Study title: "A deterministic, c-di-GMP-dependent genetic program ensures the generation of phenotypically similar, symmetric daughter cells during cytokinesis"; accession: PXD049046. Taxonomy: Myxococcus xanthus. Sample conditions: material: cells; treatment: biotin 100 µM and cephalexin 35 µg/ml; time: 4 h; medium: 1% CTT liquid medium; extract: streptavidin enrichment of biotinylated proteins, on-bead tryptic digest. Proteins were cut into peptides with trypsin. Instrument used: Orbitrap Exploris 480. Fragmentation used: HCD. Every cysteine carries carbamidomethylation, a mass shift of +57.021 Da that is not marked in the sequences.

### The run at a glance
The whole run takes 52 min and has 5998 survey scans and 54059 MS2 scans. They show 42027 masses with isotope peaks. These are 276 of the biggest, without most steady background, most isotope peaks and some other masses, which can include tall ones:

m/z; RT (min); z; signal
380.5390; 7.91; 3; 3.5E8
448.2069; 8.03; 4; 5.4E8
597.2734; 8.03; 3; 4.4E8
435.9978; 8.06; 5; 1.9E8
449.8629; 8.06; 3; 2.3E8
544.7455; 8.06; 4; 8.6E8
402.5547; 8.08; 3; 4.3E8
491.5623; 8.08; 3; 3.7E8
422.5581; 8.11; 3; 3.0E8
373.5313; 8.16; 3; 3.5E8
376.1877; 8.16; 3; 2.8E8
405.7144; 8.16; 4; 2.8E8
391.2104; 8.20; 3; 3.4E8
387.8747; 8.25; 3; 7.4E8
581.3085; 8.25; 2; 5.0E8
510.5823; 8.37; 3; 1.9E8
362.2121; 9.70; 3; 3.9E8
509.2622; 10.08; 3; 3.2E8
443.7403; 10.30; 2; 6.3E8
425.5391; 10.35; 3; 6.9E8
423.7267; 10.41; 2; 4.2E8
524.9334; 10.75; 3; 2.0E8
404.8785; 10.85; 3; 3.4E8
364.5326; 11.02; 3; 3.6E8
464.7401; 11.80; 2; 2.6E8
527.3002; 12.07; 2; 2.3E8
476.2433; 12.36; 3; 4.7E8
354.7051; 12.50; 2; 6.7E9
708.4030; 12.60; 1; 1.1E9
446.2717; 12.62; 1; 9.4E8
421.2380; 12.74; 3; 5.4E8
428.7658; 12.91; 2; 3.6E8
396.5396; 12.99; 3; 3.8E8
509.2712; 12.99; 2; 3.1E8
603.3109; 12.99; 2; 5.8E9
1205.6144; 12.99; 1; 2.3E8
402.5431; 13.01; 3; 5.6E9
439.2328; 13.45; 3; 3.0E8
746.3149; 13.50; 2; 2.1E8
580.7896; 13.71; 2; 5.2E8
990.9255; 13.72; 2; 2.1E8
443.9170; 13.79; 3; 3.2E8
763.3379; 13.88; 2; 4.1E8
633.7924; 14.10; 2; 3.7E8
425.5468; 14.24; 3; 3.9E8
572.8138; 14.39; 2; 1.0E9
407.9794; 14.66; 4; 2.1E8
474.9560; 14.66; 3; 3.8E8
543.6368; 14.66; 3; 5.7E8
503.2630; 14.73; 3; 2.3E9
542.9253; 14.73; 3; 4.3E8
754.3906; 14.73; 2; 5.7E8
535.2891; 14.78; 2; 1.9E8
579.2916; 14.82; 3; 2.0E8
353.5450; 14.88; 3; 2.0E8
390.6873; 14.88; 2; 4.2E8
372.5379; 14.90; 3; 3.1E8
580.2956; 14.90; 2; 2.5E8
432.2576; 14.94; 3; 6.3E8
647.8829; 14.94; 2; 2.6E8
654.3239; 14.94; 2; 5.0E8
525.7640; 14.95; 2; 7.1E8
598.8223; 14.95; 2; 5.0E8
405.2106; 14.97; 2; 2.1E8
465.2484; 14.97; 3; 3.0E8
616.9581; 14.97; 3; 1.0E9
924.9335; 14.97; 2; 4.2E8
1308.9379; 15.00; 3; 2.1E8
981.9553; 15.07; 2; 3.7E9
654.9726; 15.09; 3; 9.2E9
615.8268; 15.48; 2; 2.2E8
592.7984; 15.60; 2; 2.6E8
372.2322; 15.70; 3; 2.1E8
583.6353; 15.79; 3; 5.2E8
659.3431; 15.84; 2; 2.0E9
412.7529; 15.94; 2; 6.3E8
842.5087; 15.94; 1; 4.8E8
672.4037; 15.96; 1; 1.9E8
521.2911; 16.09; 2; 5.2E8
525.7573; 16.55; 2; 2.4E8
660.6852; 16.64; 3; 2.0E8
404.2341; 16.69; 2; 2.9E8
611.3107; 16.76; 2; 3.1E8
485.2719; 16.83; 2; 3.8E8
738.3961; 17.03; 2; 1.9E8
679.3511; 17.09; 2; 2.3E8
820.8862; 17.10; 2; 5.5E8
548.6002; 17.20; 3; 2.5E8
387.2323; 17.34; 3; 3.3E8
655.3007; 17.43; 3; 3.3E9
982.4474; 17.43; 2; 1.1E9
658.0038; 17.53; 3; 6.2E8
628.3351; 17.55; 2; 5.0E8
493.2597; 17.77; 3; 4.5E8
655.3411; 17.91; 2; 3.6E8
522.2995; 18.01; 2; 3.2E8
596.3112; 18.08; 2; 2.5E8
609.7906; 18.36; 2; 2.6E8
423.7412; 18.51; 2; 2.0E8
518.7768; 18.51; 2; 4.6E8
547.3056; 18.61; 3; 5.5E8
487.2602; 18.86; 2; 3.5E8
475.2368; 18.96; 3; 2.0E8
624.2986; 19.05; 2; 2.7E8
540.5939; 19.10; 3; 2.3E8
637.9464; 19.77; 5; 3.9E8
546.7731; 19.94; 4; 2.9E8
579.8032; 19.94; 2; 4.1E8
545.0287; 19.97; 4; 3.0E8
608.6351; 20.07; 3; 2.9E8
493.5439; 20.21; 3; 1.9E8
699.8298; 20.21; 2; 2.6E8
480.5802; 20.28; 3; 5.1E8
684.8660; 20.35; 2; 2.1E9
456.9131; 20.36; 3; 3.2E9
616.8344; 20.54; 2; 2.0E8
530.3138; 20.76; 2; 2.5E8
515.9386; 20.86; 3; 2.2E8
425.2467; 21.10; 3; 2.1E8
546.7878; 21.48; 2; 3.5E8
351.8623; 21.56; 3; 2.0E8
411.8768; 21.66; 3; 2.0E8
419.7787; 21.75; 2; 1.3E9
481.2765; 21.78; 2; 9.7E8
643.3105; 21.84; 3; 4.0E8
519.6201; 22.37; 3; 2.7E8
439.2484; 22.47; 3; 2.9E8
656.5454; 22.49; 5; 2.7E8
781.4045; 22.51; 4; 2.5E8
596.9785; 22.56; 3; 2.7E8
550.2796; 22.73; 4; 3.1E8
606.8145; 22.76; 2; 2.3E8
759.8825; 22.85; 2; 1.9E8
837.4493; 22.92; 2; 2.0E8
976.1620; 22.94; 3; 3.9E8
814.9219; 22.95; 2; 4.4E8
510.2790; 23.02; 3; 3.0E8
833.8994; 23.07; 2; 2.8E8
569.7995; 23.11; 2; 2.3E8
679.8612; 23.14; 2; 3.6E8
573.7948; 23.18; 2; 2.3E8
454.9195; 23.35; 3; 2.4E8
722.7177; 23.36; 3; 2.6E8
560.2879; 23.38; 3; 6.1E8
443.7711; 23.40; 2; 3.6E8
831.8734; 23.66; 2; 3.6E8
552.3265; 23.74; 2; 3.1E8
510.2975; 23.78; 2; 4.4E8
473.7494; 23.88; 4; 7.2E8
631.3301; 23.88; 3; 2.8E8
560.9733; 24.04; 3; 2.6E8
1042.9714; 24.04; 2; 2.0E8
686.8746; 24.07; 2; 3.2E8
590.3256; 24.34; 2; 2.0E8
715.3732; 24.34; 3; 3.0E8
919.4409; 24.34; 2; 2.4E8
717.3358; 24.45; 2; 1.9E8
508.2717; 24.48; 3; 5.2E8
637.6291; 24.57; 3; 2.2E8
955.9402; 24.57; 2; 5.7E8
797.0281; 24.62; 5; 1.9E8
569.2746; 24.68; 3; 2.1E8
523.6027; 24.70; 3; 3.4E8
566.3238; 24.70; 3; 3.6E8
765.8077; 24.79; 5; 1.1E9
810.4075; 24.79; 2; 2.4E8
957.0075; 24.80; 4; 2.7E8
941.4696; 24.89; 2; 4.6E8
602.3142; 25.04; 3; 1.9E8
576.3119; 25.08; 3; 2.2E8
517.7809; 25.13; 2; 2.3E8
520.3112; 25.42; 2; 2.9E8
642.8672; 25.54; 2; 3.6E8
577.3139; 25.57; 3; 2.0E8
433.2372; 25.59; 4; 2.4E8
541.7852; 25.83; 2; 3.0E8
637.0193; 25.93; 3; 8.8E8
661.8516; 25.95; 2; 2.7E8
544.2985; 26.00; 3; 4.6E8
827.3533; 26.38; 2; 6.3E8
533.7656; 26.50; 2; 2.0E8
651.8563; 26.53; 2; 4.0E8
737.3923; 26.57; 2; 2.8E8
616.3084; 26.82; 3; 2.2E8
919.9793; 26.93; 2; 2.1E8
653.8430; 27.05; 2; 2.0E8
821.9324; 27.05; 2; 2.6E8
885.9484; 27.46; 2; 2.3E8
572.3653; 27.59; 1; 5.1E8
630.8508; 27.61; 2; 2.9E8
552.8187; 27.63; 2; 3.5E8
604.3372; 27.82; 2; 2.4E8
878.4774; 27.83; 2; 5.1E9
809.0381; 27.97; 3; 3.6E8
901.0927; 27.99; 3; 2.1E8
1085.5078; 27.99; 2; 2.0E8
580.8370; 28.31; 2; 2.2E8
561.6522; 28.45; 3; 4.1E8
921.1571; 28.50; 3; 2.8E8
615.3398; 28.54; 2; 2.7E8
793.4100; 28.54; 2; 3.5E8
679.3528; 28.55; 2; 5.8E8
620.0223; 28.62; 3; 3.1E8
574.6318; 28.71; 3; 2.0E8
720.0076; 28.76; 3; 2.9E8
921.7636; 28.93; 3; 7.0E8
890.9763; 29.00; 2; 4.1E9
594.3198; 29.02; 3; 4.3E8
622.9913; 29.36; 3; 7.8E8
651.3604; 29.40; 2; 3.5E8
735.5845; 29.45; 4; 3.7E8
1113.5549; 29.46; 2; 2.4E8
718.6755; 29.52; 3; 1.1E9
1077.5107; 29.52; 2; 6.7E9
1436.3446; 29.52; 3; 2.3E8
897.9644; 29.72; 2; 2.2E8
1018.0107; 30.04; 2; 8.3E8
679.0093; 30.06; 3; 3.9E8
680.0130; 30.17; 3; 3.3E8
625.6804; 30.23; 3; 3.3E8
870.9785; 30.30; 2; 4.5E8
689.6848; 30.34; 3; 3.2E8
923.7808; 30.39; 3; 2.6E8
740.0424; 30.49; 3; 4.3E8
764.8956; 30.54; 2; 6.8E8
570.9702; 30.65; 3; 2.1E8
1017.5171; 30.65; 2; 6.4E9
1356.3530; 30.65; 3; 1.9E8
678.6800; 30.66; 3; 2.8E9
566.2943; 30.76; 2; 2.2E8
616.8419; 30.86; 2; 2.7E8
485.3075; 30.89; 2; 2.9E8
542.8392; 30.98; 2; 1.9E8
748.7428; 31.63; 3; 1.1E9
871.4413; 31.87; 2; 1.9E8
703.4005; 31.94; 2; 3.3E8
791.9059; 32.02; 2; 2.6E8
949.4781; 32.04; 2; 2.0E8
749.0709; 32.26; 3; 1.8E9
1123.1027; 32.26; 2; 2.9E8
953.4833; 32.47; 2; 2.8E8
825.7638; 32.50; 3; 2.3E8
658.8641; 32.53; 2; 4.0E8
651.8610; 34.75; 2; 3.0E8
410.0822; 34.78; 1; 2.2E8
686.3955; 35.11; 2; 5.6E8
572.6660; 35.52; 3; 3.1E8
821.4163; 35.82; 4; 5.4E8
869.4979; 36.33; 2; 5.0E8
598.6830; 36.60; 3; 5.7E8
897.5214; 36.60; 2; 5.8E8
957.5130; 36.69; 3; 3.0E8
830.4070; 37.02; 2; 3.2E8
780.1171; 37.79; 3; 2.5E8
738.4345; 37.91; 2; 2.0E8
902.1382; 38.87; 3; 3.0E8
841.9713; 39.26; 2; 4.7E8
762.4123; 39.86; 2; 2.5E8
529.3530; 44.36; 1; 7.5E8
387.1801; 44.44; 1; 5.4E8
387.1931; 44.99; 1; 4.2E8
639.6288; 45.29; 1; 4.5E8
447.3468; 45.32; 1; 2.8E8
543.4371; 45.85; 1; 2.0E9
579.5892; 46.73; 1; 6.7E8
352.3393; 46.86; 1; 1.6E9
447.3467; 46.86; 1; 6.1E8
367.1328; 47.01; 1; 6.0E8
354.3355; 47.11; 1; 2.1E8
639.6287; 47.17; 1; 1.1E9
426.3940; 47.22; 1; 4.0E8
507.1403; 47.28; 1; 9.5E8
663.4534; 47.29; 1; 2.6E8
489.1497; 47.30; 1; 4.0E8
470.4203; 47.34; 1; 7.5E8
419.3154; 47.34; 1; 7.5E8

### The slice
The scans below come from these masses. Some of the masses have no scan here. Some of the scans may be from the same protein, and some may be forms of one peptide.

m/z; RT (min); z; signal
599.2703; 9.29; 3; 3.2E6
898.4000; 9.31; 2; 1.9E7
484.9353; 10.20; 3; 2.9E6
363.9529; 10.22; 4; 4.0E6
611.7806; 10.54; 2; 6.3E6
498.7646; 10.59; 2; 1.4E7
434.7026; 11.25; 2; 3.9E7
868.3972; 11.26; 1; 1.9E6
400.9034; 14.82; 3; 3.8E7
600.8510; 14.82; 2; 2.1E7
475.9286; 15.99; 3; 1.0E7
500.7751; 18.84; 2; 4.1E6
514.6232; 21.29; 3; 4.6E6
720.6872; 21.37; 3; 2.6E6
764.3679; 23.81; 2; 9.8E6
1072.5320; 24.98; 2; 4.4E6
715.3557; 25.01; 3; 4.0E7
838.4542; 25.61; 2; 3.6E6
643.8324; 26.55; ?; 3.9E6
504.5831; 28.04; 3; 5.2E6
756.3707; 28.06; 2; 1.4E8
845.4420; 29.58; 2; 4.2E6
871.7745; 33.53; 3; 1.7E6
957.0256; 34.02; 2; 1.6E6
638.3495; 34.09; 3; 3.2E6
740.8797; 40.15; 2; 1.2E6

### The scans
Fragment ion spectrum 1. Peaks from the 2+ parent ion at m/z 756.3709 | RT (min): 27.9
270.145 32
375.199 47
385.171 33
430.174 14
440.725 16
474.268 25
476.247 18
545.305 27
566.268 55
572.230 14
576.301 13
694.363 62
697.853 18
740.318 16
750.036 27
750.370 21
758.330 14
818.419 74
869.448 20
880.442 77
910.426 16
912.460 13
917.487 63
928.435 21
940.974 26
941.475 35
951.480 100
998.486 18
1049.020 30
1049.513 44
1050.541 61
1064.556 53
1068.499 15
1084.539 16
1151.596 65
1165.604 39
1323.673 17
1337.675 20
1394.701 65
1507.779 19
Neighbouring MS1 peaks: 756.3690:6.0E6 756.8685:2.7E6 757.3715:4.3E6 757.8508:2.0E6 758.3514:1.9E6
Interpreted peaks: 375.199 is y4 | 474.268 is y5 | 545.305 is y6 | 818.419 is y8 | 917.487 is y9 | 1064.556 is y10 | 1165.604 is y11 | 1323.673 is y13 | 430.174 is b5-18
Top candidate: GMGTTFVCLAVGGNK
How sure: very high, 99%

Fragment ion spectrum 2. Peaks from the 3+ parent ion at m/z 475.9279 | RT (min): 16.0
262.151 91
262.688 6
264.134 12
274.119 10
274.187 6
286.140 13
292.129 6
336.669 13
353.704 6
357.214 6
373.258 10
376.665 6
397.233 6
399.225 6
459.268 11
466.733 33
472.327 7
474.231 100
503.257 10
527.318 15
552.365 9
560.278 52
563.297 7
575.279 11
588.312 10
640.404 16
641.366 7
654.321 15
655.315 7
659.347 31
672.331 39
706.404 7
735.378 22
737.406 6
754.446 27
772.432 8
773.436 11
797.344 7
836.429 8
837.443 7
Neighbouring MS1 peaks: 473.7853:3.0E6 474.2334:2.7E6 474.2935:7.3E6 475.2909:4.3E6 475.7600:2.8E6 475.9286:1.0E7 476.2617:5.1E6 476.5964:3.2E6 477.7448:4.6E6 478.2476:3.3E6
Interpreted peaks: 262.151 is y2 | 474.231 is y4 | 575.279 is y5 | 672.331 is y6 | 336.669 is y6^2 | 357.214 is b3 | 527.318 is b5 | 640.404 is b6 | 754.446 is b7 | 654.321 is y6-18 | 286.140 is internal DLG | 399.225 is internal DLGI
Top candidate: LKDLGINPTPDSR
How sure: very high, 99%

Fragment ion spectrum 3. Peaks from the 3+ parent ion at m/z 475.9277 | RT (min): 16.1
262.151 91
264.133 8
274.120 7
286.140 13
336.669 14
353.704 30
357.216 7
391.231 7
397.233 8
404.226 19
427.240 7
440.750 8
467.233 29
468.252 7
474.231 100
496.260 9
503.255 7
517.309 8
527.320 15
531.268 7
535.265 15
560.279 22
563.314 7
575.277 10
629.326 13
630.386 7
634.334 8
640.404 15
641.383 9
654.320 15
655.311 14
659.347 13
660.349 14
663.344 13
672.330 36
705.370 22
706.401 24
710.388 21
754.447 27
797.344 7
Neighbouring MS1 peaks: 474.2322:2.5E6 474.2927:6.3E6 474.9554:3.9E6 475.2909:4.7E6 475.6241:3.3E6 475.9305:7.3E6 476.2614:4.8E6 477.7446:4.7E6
The same precursor as scan 2 and at about the same time. Shared peaks include that scan's b5, b6, b7, y2, y4, y5, y6 and y6^2.
Interpreted peaks: 262.151 is y2 | 474.231 is y4 | 575.277 is y5 | 672.330 is y6 | 336.669 is y6^2 | 357.216 is b3 | 527.320 is b5 | 640.404 is b6 | 754.447 is b7 | 654.320 is y6-18 | 655.311 is y6-17 | 286.140 is internal DLG
Top candidate: LKDLGINPTPDSR
How sure: very high, 99%

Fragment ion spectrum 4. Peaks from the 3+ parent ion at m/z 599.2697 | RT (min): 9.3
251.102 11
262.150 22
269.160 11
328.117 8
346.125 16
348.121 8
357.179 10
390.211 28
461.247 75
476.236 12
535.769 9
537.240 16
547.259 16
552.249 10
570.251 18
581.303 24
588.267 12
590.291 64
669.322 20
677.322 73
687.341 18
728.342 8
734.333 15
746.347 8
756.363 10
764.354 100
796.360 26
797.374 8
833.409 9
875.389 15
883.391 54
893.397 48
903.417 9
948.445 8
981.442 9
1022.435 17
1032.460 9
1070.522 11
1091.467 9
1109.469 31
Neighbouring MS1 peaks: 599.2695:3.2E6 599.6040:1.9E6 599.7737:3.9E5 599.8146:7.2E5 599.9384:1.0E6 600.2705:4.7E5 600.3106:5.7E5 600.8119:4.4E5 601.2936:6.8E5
Interpreted peaks: 262.150 is y2 | 390.211 is y3 | 461.247 is y4 | 590.291 is y5 | 677.322 is y6 | 764.354 is y7 | 893.397 is y8 | 1022.435 is y9 | 1109.469 is y10 | 357.179 is b4 | 588.267 is b7 | 687.341 is b8 | 903.417 is b10 | 1032.460 is b11 | 746.347 is y7-18 | 875.389 is y8-18 | 1091.467 is y10-18 | 570.251 is b7-18 | 669.322 is b8-18 | 756.363 is b9-18 | 328.117 is internal SEE-18 | 346.125 is internal SEE
Top candidate: VAGEGSSVSEESSEAQSR
How sure: very high, 99%

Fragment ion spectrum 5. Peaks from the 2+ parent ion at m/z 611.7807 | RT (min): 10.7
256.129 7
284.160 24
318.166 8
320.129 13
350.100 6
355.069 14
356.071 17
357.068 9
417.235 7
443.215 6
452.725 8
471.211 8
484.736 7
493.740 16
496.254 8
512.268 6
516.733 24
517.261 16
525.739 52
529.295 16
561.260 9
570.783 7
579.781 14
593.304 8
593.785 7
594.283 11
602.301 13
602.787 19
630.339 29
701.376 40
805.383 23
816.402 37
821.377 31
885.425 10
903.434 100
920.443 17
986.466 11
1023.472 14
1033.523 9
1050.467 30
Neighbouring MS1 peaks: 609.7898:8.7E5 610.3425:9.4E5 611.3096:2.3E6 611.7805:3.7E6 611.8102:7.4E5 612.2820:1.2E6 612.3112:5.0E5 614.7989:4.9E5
Interpreted peaks: 529.295 is y2 | 630.339 is y3 | 701.376 is y4 | 816.402 is y5 | 903.434 is y6 | 1050.467 is y7 | 525.739 is y7^2 | 561.260 is y8^2 | 320.129 is b3 | 512.268 is y2-17 | 885.425 is y6-18 | 443.215 is y6-18^2 | 986.466 is y7-64 | 493.740 is y7-64^2 | 516.733 is y7-18^2 | 256.129 is b3-64 | 579.781 is parent-64^2 | 350.100 is internal M(+15.99)SD
Top candidate: TAM(+15.99)SDATK(+226.08)R
How sure: high, 90%

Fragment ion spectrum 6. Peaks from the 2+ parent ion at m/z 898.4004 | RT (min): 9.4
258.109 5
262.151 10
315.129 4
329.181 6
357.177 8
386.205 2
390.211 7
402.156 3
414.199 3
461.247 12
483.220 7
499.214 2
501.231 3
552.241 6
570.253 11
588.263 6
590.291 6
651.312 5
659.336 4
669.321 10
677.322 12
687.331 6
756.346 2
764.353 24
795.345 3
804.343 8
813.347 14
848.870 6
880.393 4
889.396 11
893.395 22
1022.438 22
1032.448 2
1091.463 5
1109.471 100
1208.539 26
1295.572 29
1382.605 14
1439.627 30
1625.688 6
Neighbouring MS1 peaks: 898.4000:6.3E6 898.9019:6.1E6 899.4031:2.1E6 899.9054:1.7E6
Same neutral mass as scan 4, in a different charge state and at about the same time. Shared peaks include that scan's y3, y4, y5, y6, y7, y8, y9 and y10.
Interpreted peaks: 262.151 is y2 | 390.211 is y3 | 461.247 is y4 | 590.291 is y5 | 677.322 is y6 | 764.353 is y7 | 893.395 is y8 | 1022.438 is y9 | 1109.471 is y10 | 1208.539 is y11 | 1295.572 is y12 | 1382.605 is y13 | 1439.627 is y14 | 1625.688 is y16 | 813.347 is y16^2 | 848.870 is y17^2 | 357.177 is b4 | 414.199 is b5 | 501.231 is b6 | 588.263 is b7 | 687.331 is b8 | 1032.448 is b11 | 1091.463 is y10-18 | 804.343 is y16-18^2 | 483.220 is b6-18 | 570.253 is b7-18 | 669.321 is b8-18 | 756.346 is b9-18 | 329.181 is a4 | 386.205 is a5 | 659.336 is a8 | 889.396 is parent-18^2 | 258.109 is internal AGE | 315.129 is internal AGEG
Top candidate: VAGEGSSVSEESSEAQSR
How sure: very high, 99%

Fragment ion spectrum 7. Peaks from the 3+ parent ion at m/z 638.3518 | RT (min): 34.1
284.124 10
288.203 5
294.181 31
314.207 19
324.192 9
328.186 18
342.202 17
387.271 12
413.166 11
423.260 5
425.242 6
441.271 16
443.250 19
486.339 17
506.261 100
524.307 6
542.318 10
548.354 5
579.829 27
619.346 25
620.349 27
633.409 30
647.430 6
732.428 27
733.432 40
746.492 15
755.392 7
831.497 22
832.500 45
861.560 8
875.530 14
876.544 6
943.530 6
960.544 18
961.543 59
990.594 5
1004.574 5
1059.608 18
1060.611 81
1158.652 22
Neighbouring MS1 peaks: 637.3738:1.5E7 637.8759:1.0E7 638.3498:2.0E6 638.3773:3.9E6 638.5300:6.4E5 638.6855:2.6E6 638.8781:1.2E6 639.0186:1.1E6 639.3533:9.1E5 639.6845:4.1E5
Interpreted peaks: 288.203 is y2 | 387.271 is y3 | 486.339 is y4 | 633.409 is y5 | 746.492 is y6 | 875.530 is y7 | 1004.574 is y8 | 1158.652 is y10 | 579.829 is y10^2 | 342.202 is b3 | 441.271 is b4 | 755.392 is b7 | 324.192 is b3-18 | 423.260 is b4-18 | 314.207 is a3 | 284.124 is internal PGE | 328.186 is internal VVE | 413.166 is internal PGEE
Top candidate: EIVVEGQPGEELFVVIR
How sure: very high, 99%
Probable co-eluting peptide: TIVEVLIPDFK [z=2] - 294.181 is y2 | 443.250 is b4 | 506.261 is y4 | 542.318 is b5 | 619.346 is y5 | 732.428 is y6 | 831.497 is y7 | 960.544 is y8 | 1059.608 is y9

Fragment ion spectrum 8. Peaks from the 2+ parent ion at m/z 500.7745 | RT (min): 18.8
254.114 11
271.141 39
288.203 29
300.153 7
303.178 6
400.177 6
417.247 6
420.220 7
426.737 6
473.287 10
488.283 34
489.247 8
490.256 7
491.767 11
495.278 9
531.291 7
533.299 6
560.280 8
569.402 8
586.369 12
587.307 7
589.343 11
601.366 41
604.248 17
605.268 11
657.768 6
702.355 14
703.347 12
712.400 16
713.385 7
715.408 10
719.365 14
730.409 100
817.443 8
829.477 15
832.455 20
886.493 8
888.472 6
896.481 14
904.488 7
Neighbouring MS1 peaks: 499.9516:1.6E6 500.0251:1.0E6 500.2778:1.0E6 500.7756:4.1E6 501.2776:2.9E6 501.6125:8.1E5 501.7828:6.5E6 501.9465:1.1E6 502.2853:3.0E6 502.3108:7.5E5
Interpreted peaks: 288.203 is y2 | 417.247 is y3 | 488.283 is y4 | 601.366 is y5 | 730.409 is y6 | 829.477 is y7 | 886.493 is y8 | 271.141 is b3 | 400.177 is b4 | 712.400 is y6-18 | 713.385 is y6-17 | 254.114 is b3-17 | 491.767 is parent-18^2
Top candidate: NGVEIAELR
How sure: very high, 99%

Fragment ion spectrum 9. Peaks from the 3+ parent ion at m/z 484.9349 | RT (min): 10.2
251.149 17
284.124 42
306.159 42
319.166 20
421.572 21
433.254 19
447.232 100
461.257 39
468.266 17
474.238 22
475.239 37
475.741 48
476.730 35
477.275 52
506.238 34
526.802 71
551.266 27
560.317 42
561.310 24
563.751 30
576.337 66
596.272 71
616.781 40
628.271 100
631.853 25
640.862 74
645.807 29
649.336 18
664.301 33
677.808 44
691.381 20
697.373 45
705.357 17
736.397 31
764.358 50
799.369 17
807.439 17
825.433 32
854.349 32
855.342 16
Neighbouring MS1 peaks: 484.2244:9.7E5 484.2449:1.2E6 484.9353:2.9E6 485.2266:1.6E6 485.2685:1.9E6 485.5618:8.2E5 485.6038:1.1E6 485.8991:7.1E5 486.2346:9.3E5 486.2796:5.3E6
Interpreted peaks: 447.232 is y4 | 560.317 is y5 | 697.373 is y6 | 825.433 is y7 | 477.275 is y8^2 | 526.802 is y9^2 | 576.337 is y10^2 | 640.862 is y11^2 | 691.381 is y12^2 | 461.257 is y12^3 | 468.266 is y8-18^2 | 631.853 is y11-18^2 | 284.124 is b3-18
Top candidate: ATEVVKQHISANR
How sure: very high, 99%

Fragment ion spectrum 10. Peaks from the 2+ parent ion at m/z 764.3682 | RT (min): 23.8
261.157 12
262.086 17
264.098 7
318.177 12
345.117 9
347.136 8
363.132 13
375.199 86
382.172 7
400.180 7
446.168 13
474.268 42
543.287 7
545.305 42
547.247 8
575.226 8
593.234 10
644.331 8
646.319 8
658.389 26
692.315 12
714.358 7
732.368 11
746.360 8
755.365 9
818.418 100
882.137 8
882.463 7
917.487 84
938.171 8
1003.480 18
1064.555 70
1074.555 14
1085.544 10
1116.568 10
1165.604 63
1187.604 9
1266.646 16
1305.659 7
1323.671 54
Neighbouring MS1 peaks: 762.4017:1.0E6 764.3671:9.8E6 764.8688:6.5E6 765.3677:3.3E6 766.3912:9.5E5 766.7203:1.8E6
Relative to scan 1, this peptide measures about 15.99 Da heavier. Shared peaks include that scan's y4, y5, y6, y8, y9, y10, y11 and y13.
Interpreted peaks: 261.157 is y2 | 318.177 is y3 | 375.199 is y4 | 474.268 is y5 | 545.305 is y6 | 658.389 is y7 | 818.418 is y8 | 917.487 is y9 | 1064.555 is y10 | 1165.604 is y11 | 1266.646 is y12 | 1323.671 is y13 | 262.086 is b3 | 363.132 is b4 | 1305.659 is y13-18 | 400.180 is b5-64 | 446.168 is b5-18 | 547.247 is b6-64 | 593.234 is b6-18 | 646.319 is b7-64 | 732.368 is parent-64^2 | 755.365 is parent-18^2
Top candidate: GM(+15.99)GTTFVCLAVGGNK
How sure: very high, 99%

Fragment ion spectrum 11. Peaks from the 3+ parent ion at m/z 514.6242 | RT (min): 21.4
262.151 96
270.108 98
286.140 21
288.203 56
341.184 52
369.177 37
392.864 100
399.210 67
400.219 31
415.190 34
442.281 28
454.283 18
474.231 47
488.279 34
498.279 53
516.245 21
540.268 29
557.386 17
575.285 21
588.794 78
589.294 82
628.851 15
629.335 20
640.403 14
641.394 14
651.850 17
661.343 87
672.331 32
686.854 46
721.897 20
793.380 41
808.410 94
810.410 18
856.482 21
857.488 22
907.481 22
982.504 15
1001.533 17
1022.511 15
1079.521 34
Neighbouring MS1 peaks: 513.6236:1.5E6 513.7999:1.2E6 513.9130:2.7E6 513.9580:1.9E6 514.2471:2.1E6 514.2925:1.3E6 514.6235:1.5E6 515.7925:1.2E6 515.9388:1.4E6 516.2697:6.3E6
Interpreted peaks: 288.203 is y2 | 488.279 is y4 | 1001.533 is y9 | 721.897 is y13^2 | 400.219 is y3-17
Top candidate: VAIEKN(+0.98)GVEIAELR
How sure: low, 45%
Other candidates: another sequence or form (low, 55%)

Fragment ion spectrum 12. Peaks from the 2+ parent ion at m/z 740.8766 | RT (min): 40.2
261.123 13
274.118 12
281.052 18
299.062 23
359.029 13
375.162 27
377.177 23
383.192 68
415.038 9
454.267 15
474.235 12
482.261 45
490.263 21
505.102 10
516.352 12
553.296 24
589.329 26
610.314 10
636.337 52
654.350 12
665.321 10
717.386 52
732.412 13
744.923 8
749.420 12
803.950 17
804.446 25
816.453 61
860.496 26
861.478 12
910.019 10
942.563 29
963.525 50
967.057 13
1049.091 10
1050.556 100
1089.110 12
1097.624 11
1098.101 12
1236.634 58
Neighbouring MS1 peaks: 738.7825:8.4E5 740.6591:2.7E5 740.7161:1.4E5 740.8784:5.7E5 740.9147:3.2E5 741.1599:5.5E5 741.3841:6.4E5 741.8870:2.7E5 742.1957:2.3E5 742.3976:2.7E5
Interpreted peaks: 377.177 is y3 | 490.263 is y4 | 589.329 is y5 | 717.386 is y6 | 816.453 is y7 | 963.525 is y8 | 482.261 is y8^2 | 1050.556 is y9 | 1236.634 is y10 | 274.118 is internal WS
Top candidate: MLWSFVQVLSDR
How sure: high, 90%

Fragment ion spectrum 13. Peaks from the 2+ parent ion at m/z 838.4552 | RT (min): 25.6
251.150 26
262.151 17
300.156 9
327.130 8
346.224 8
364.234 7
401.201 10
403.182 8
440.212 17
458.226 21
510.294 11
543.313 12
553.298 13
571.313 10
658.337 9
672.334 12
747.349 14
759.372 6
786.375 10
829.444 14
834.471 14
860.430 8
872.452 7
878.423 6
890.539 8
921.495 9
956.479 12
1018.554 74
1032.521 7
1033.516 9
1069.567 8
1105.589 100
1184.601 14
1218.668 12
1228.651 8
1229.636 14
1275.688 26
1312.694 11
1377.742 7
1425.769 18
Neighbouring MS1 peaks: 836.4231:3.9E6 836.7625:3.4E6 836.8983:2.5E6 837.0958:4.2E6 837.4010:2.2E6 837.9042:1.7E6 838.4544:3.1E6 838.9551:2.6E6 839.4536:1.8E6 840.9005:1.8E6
Against scan 2, this peptide measures about 250.13 Da heavier. The peaks in common include scan 2's y2 and y6. Moved by the same mass: that scan's b6 to 890.539 (b8 here).
Interpreted peaks: 262.151 is y2 | 672.334 is y6 | 786.375 is y7 | 956.479 is y9 | 1069.567 is y10 | 1184.601 is y11 | 1312.694 is y12 | 1425.769 is y13 | 251.150 is b2 | 364.234 is b3 | 890.539 is b8 | 346.224 is b3-18
Top candidate: HLLKDLGINPTPDSR
How sure: high, 90%

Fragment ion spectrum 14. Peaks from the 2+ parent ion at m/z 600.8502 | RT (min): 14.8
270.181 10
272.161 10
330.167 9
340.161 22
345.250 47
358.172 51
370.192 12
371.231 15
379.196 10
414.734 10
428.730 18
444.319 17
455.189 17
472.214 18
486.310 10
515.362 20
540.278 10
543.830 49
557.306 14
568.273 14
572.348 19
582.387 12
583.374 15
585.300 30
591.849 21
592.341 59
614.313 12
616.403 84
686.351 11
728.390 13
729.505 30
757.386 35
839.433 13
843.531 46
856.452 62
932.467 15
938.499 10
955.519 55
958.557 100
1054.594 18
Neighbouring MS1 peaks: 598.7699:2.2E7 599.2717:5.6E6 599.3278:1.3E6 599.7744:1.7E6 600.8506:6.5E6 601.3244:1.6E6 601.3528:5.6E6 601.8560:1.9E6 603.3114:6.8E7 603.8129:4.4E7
Interpreted peaks: 345.250 is y3 | 444.319 is y4 | 616.403 is y6 | 843.531 is y8 | 958.557 is y9 | 543.830 is y10^2 | 358.172 is b4 | 472.214 is b5 | 585.300 is b6 | 686.351 is b7 | 757.386 is b8 | 379.196 is b8^2 | 856.452 is b9 | 428.730 is b9^2 | 955.519 is b10 | 1054.594 is b11 | 340.161 is b4-18 | 455.189 is b5-17 | 568.273 is b6-17 | 370.192 is b8-18^2 | 839.433 is b9-17 | 938.499 is b10-17 | 557.306 is a6 | 591.849 is parent-18^2 | 592.341 is parent-17^2 | 270.181 is internal AVV | 272.161 is internal TAV | 371.231 is internal TAVV
Top candidate: GGKDNITAVVVK
How sure: very high, 99%

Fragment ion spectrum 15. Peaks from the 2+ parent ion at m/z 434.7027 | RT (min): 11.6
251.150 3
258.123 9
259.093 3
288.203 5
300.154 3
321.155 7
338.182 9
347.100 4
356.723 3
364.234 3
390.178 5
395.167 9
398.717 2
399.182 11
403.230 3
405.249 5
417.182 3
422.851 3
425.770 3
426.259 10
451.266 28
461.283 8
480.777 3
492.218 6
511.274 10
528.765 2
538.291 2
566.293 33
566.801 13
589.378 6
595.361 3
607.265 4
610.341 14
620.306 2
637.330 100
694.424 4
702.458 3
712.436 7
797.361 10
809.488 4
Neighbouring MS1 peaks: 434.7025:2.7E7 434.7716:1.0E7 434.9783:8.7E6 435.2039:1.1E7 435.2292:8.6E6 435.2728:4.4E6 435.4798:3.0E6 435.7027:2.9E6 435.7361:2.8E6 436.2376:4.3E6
Interpreted peaks: 338.182 is y2 | 451.266 is y3 | 566.293 is y4 | 637.330 is y5 | 797.361 is y6 | 399.182 is y6^2 | 321.155 is y2-17 | 620.306 is y5-17 | 390.178 is y6-18^2 | 300.154 is internal ADI | 347.100 is internal CAD
Top candidate: ACADIYR
How sure: very high, 99%
Probable co-eluting peptide: AHGEPLGDEEIKGTKR [z=4] - 395.167 is b4 | 461.283 is y4 | 492.218 is b5 | 589.378 is y5 | 702.458 is y6

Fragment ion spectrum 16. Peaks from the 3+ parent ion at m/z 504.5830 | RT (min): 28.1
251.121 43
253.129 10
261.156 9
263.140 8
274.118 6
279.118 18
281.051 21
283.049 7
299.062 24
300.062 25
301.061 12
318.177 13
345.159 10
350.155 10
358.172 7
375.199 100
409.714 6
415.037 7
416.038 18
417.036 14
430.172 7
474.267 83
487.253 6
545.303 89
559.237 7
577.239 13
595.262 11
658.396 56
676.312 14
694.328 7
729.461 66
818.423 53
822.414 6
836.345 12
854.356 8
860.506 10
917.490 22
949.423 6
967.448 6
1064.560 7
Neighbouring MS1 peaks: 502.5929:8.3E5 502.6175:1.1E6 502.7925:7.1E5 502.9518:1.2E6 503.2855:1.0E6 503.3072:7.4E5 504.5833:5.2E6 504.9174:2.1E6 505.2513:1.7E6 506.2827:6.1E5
Same neutral mass as scan 1, at another charge and at about the same time. Shared peaks include that scan's y4, y5, y6, y8, y9 and y10.
Interpreted peaks: 261.156 is y2 | 318.177 is y3 | 375.199 is y4 | 474.267 is y5 | 545.303 is y6 | 658.396 is y7 | 818.423 is y8 | 409.714 is y8^2 | 917.490 is y9 | 1064.560 is y10 | 595.262 is b6 | 694.328 is b7 | 854.356 is b8 | 967.448 is b9 | 358.172 is y4-17 | 430.172 is b5-18 | 577.239 is b6-18 | 676.312 is b7-18 | 836.345 is b8-18 | 949.423 is b9-18 | 345.159 is internal CLA
Top candidate: GMGTTFVCLAVGGNK
How sure: very high, 99%

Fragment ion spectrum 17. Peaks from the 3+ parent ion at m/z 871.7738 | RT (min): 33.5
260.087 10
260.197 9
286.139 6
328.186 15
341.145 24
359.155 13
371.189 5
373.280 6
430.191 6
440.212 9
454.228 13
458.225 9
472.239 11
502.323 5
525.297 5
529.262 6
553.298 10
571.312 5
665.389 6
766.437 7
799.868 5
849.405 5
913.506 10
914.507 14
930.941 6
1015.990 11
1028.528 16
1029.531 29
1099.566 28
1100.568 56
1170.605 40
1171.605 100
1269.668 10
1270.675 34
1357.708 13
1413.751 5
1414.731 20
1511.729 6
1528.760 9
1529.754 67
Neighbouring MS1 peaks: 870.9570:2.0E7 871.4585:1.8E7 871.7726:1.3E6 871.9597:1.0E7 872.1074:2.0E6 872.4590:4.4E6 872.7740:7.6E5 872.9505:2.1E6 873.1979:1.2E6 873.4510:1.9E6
Interpreted peaks: 799.868 is y17^2 | 849.405 is y18^2 | 930.941 is y19^2 | 1015.990 is y21^2 | 328.186 is b3
Top candidate: LVDAALGLYVVADGMGGHAAGEVASNR
How sure: low, 60%
Other candidates: another sequence or form (low, 40%)

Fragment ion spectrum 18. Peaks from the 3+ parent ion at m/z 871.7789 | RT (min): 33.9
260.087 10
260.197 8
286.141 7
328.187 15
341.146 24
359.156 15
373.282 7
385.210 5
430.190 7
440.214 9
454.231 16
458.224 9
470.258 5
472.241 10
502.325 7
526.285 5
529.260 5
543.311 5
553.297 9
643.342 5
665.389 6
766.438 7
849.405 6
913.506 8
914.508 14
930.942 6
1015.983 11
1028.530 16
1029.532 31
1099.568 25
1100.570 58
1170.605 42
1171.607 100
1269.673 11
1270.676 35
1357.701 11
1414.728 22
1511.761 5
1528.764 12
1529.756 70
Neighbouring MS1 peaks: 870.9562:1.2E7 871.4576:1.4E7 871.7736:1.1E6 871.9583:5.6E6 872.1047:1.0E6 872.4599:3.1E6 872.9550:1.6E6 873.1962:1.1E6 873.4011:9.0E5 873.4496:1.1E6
Interpreted peaks: 849.405 is y18^2 | 930.942 is y19^2 | 1015.983 is y21^2 | 328.187 is b3 | 470.258 is b5
Top candidate: LVDAALGLYVVADGMGGHAAGEVASNR
How sure: low, 60%
Other candidates: another sequence or form (low, 40%)

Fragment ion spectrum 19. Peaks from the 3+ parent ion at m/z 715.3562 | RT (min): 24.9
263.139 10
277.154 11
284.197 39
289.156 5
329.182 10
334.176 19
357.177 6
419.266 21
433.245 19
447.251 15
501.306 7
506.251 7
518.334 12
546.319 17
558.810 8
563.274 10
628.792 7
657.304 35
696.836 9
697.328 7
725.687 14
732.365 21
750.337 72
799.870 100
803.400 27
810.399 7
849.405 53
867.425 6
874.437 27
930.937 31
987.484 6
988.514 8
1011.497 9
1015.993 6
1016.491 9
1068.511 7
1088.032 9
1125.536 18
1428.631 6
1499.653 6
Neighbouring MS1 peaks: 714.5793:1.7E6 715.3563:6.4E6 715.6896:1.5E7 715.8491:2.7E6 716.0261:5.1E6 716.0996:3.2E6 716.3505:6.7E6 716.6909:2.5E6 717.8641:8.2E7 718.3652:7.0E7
Interpreted peaks: 289.156 is y2 | 732.365 is y7 | 803.400 is y8 | 874.437 is y9 | 1011.497 is y10 | 506.251 is y10^2 | 1068.511 is y11 | 1125.536 is y12 | 563.274 is y12^2 | 628.792 is y13^2 | 657.304 is y14^2 | 1428.631 is y15 | 1499.653 is y16 | 750.337 is y16^2 | 930.937 is y19^2 | 987.484 is y20^2 | 1015.993 is y21^2 | 284.197 is b3 | 546.319 is b5 | 849.405 is b18^2 | 518.334 is a5 | 263.139 is internal YV | 277.154 is internal LY | 334.176 is internal GLY | 357.177 is internal AGEV | 433.245 is internal GLYV | 1016.491 is y21^2 iso1
Top candidate: LGLYVVADGMGGHAAGEVASNR
How sure: very high, 99%

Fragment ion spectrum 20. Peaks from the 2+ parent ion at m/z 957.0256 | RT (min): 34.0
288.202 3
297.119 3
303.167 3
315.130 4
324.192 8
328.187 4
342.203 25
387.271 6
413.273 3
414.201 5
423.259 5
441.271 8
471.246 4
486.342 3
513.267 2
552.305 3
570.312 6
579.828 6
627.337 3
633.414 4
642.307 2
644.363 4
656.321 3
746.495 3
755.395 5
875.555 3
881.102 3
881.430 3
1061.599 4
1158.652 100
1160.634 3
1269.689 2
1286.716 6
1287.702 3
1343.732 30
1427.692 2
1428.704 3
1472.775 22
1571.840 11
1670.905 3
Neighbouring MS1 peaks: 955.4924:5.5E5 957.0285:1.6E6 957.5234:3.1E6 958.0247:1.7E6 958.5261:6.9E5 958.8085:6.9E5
Same neutral mass as scan 7, at another charge and at about the same time. The peaks in common include scan 7's b7, y2, y3, y4, y5, y6, y10 and y10^2.
Interpreted peaks: 288.202 is y2 | 387.271 is y3 | 486.342 is y4 | 633.414 is y5 | 746.495 is y6 | 1061.599 is y9 | 1158.652 is y10 | 579.828 is y10^2 | 1286.716 is y11 | 1343.732 is y12 | 1472.775 is y13 | 1571.840 is y14 | 1670.905 is y15 | 342.203 is b3 | 441.271 is b4 | 570.312 is b5 | 627.337 is b6 | 755.395 is b7 | 1427.692 is b13 | 1269.689 is y11-17 | 324.192 is b3-18 | 423.259 is b4-18 | 552.305 is b5-18 | 413.273 is a4 | 297.119 is internal EGQ-18 | 315.130 is internal EGQ | 328.187 is internal VVE | 414.201 is internal VEGQ | 1428.704 is b13 iso1
Top candidate: EIVVEGQPGEELFVVIR
How sure: very high, 99%

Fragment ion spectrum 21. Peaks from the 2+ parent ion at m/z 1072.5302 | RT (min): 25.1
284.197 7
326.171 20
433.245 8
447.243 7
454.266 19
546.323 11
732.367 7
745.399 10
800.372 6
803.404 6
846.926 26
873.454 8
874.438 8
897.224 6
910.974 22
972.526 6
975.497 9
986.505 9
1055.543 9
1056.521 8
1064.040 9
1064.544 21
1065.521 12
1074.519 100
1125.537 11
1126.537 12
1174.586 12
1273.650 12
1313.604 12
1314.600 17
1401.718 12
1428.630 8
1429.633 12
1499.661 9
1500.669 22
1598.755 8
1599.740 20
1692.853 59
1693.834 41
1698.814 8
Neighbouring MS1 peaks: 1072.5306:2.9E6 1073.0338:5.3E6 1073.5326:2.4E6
The same neutral mass as scan 19, at another charge and at about the same time. Shared peaks include scan 19's b3, b5, y7, y8, y9, y12, y15 and y16.
Interpreted peaks: 732.367 is y7 | 803.404 is y8 | 874.438 is y9 | 1125.537 is y12 | 1313.604 is y14 | 1428.630 is y15 | 1499.661 is y16 | 284.197 is b3 | 546.323 is b5 | 1598.755 is b17 | 1126.537 is y12 iso1 | 1314.600 is y14 iso1 | 1429.633 is y15 iso1
Top candidate: LGLYVVADGMGGHAAGEVASNR
How sure: high, 90%

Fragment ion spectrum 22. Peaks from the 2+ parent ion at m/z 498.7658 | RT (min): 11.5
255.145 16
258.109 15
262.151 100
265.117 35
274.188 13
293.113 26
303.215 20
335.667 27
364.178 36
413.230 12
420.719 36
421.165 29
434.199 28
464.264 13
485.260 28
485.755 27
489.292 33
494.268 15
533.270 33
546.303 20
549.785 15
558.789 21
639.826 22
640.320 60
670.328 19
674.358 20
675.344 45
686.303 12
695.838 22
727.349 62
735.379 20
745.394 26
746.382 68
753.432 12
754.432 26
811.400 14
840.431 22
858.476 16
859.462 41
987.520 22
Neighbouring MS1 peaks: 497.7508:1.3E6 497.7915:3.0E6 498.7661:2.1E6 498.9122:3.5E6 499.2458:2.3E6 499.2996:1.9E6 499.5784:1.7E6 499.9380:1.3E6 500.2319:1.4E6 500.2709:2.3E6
Interpreted peaks: 262.151 is y2 | 434.199 is y4 | 533.270 is y5 | 670.328 is y6 | 335.667 is y6^2 | 727.349 is y7 | 364.178 is y7^2 | 840.431 is y8 | 420.719 is y8^2 | 464.264 is b5 | 735.379 is b8
Top candidate: GVIGHVGDSR
How sure: very high, 99%

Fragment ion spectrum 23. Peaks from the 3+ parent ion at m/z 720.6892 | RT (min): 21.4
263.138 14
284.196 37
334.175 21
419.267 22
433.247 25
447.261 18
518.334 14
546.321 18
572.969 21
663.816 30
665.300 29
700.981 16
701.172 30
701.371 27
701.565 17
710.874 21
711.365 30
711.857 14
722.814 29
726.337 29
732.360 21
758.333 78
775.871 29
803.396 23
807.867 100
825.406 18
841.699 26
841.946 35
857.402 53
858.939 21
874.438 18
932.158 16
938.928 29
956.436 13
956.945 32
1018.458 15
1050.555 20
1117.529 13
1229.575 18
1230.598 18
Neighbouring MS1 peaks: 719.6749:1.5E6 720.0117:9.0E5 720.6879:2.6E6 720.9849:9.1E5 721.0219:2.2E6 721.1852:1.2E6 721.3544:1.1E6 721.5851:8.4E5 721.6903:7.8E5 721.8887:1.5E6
Compared with scan 19, the neutral mass is about 16.00 Da heavier. Shared peaks include that scan's b3, b5, y7, y8 and y9. Moved by the same mass, divided by the ion's charge: scan 19's b18^2 to 857.402, y14^2 to 665.300, y16^2 to 758.333, y19^2 to 938.928.
Interpreted peaks: 732.360 is y7 | 803.396 is y8 | 874.438 is y9 | 665.300 is y14^2 | 722.814 is y15^2 | 758.333 is y16^2 | 938.928 is y19^2 | 284.196 is b3 | 447.261 is b4 | 546.321 is b5 | 807.867 is b17^2 | 857.402 is b18^2 | 726.337 is y16-64^2 | 419.267 is a4 | 518.334 is a5 | 263.138 is internal YV | 334.175 is internal GLY
Top candidate: LGLYVVADGM(+15.99)GGHAAGEVASNR
How sure: high, 95%

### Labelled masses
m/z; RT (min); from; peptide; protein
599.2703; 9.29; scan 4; VAGEGSSVSEESSEAQSR; Stp1/IreP family PP2C-type Ser/Thr phosphatase (A0A4Y6CC28)
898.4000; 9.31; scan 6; VAGEGSSVSEESSEAQSR; Stp1/IreP family PP2C-type Ser/Thr phosphatase (A0A4Y6CC28)
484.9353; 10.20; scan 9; ATEVVKQHISANR; Stp1/IreP family PP2C-type Ser/Thr phosphatase (A0A4Y6CC28)
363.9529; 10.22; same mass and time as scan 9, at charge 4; ATEVVKQHISANR; Stp1/IreP family PP2C-type Ser/Thr phosphatase (A0A4Y6CC28)
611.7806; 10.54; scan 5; TAM(+15.99)SDATK(+226.08)R; Stp1/IreP family PP2C-type Ser/Thr phosphatase (A0A4Y6CC28)
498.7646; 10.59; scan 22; GVIGHVGDSR; Stp1/IreP family PP2C-type Ser/Thr phosphatase (A0A4Y6CC28)
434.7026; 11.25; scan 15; ACADIYR; Stp1/IreP family PP2C-type Ser/Thr phosphatase (A0A4Y6CC28)
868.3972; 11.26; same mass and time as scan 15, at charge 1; ACADIYR; Stp1/IreP family PP2C-type Ser/Thr phosphatase (A0A4Y6CC28)
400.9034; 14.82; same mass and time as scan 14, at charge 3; GGKDNITAVVVK; Stp1/IreP family PP2C-type Ser/Thr phosphatase (A0A4Y6CC28)
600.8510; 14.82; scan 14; GGKDNITAVVVK; Stp1/IreP family PP2C-type Ser/Thr phosphatase (A0A4Y6CC28)
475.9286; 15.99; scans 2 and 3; LKDLGINPTPDSR; Stp1/IreP family PP2C-type Ser/Thr phosphatase (A0A4Y6CC28)
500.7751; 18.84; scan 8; NGVEIAELR; Stp1/IreP family PP2C-type Ser/Thr phosphatase (A0A4Y6CC28)
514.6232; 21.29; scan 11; VAIEKN(+0.98)GVEIAELR (only a guess); Stp1/IreP family PP2C-type Ser/Thr phosphatase (A0A4Y6CC28), if the peptide is right
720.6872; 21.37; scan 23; LGLYVVADGM(+15.99)GGHAAGEVASNR; Stp1/IreP family PP2C-type Ser/Thr phosphatase (A0A4Y6CC28)
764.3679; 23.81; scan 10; GM(+15.99)GTTFVCLAVGGNK; Stp1/IreP family PP2C-type Ser/Thr phosphatase (A0A4Y6CC28)
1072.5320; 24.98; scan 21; LGLYVVADGMGGHAAGEVASNR; Stp1/IreP family PP2C-type Ser/Thr phosphatase (A0A4Y6CC28)
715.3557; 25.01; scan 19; LGLYVVADGMGGHAAGEVASNR; Stp1/IreP family PP2C-type Ser/Thr phosphatase (A0A4Y6CC28)
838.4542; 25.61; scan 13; HLLKDLGINPTPDSR; Stp1/IreP family PP2C-type Ser/Thr phosphatase (A0A4Y6CC28)
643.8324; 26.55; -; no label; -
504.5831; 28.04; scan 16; GMGTTFVCLAVGGNK; Stp1/IreP family PP2C-type Ser/Thr phosphatase (A0A4Y6CC28)
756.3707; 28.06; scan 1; GMGTTFVCLAVGGNK; Stp1/IreP family PP2C-type Ser/Thr phosphatase (A0A4Y6CC28)
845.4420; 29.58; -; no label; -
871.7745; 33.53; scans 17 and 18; LVDAALGLYVVADGMGGHAAGEVASNR (uncertain); Stp1/IreP family PP2C-type Ser/Thr phosphatase (A0A4Y6CC28), if the peptide is right
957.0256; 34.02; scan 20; EIVVEGQPGEELFVVIR; Stp1/IreP family PP2C-type Ser/Thr phosphatase (A0A4Y6CC28)
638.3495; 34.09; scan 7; EIVVEGQPGEELFVVIR; Stp1/IreP family PP2C-type Ser/Thr phosphatase (A0A4Y6CC28)
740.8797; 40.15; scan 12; MLWSFVQVLSDR; Stp1/IreP family PP2C-type Ser/Thr phosphatase (A0A4Y6CC28)

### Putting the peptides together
- Scans 1, 2, 3, 4, 5, 6, 7, 8, 9, 10, 12, 13, 14, 15, 16, 19, 20, 21, 22 and 23: 13 peptides of Stp1/IreP family PP2C-type Ser/Thr phosphatase (HNV28_02915, A0A4Y6CC28). These scans cover residues 33-82, 96-136, 243-272, 307-323, 331-339 and 389-400 of its 427 residues. Scans 11, 17 and 18 may belong here too.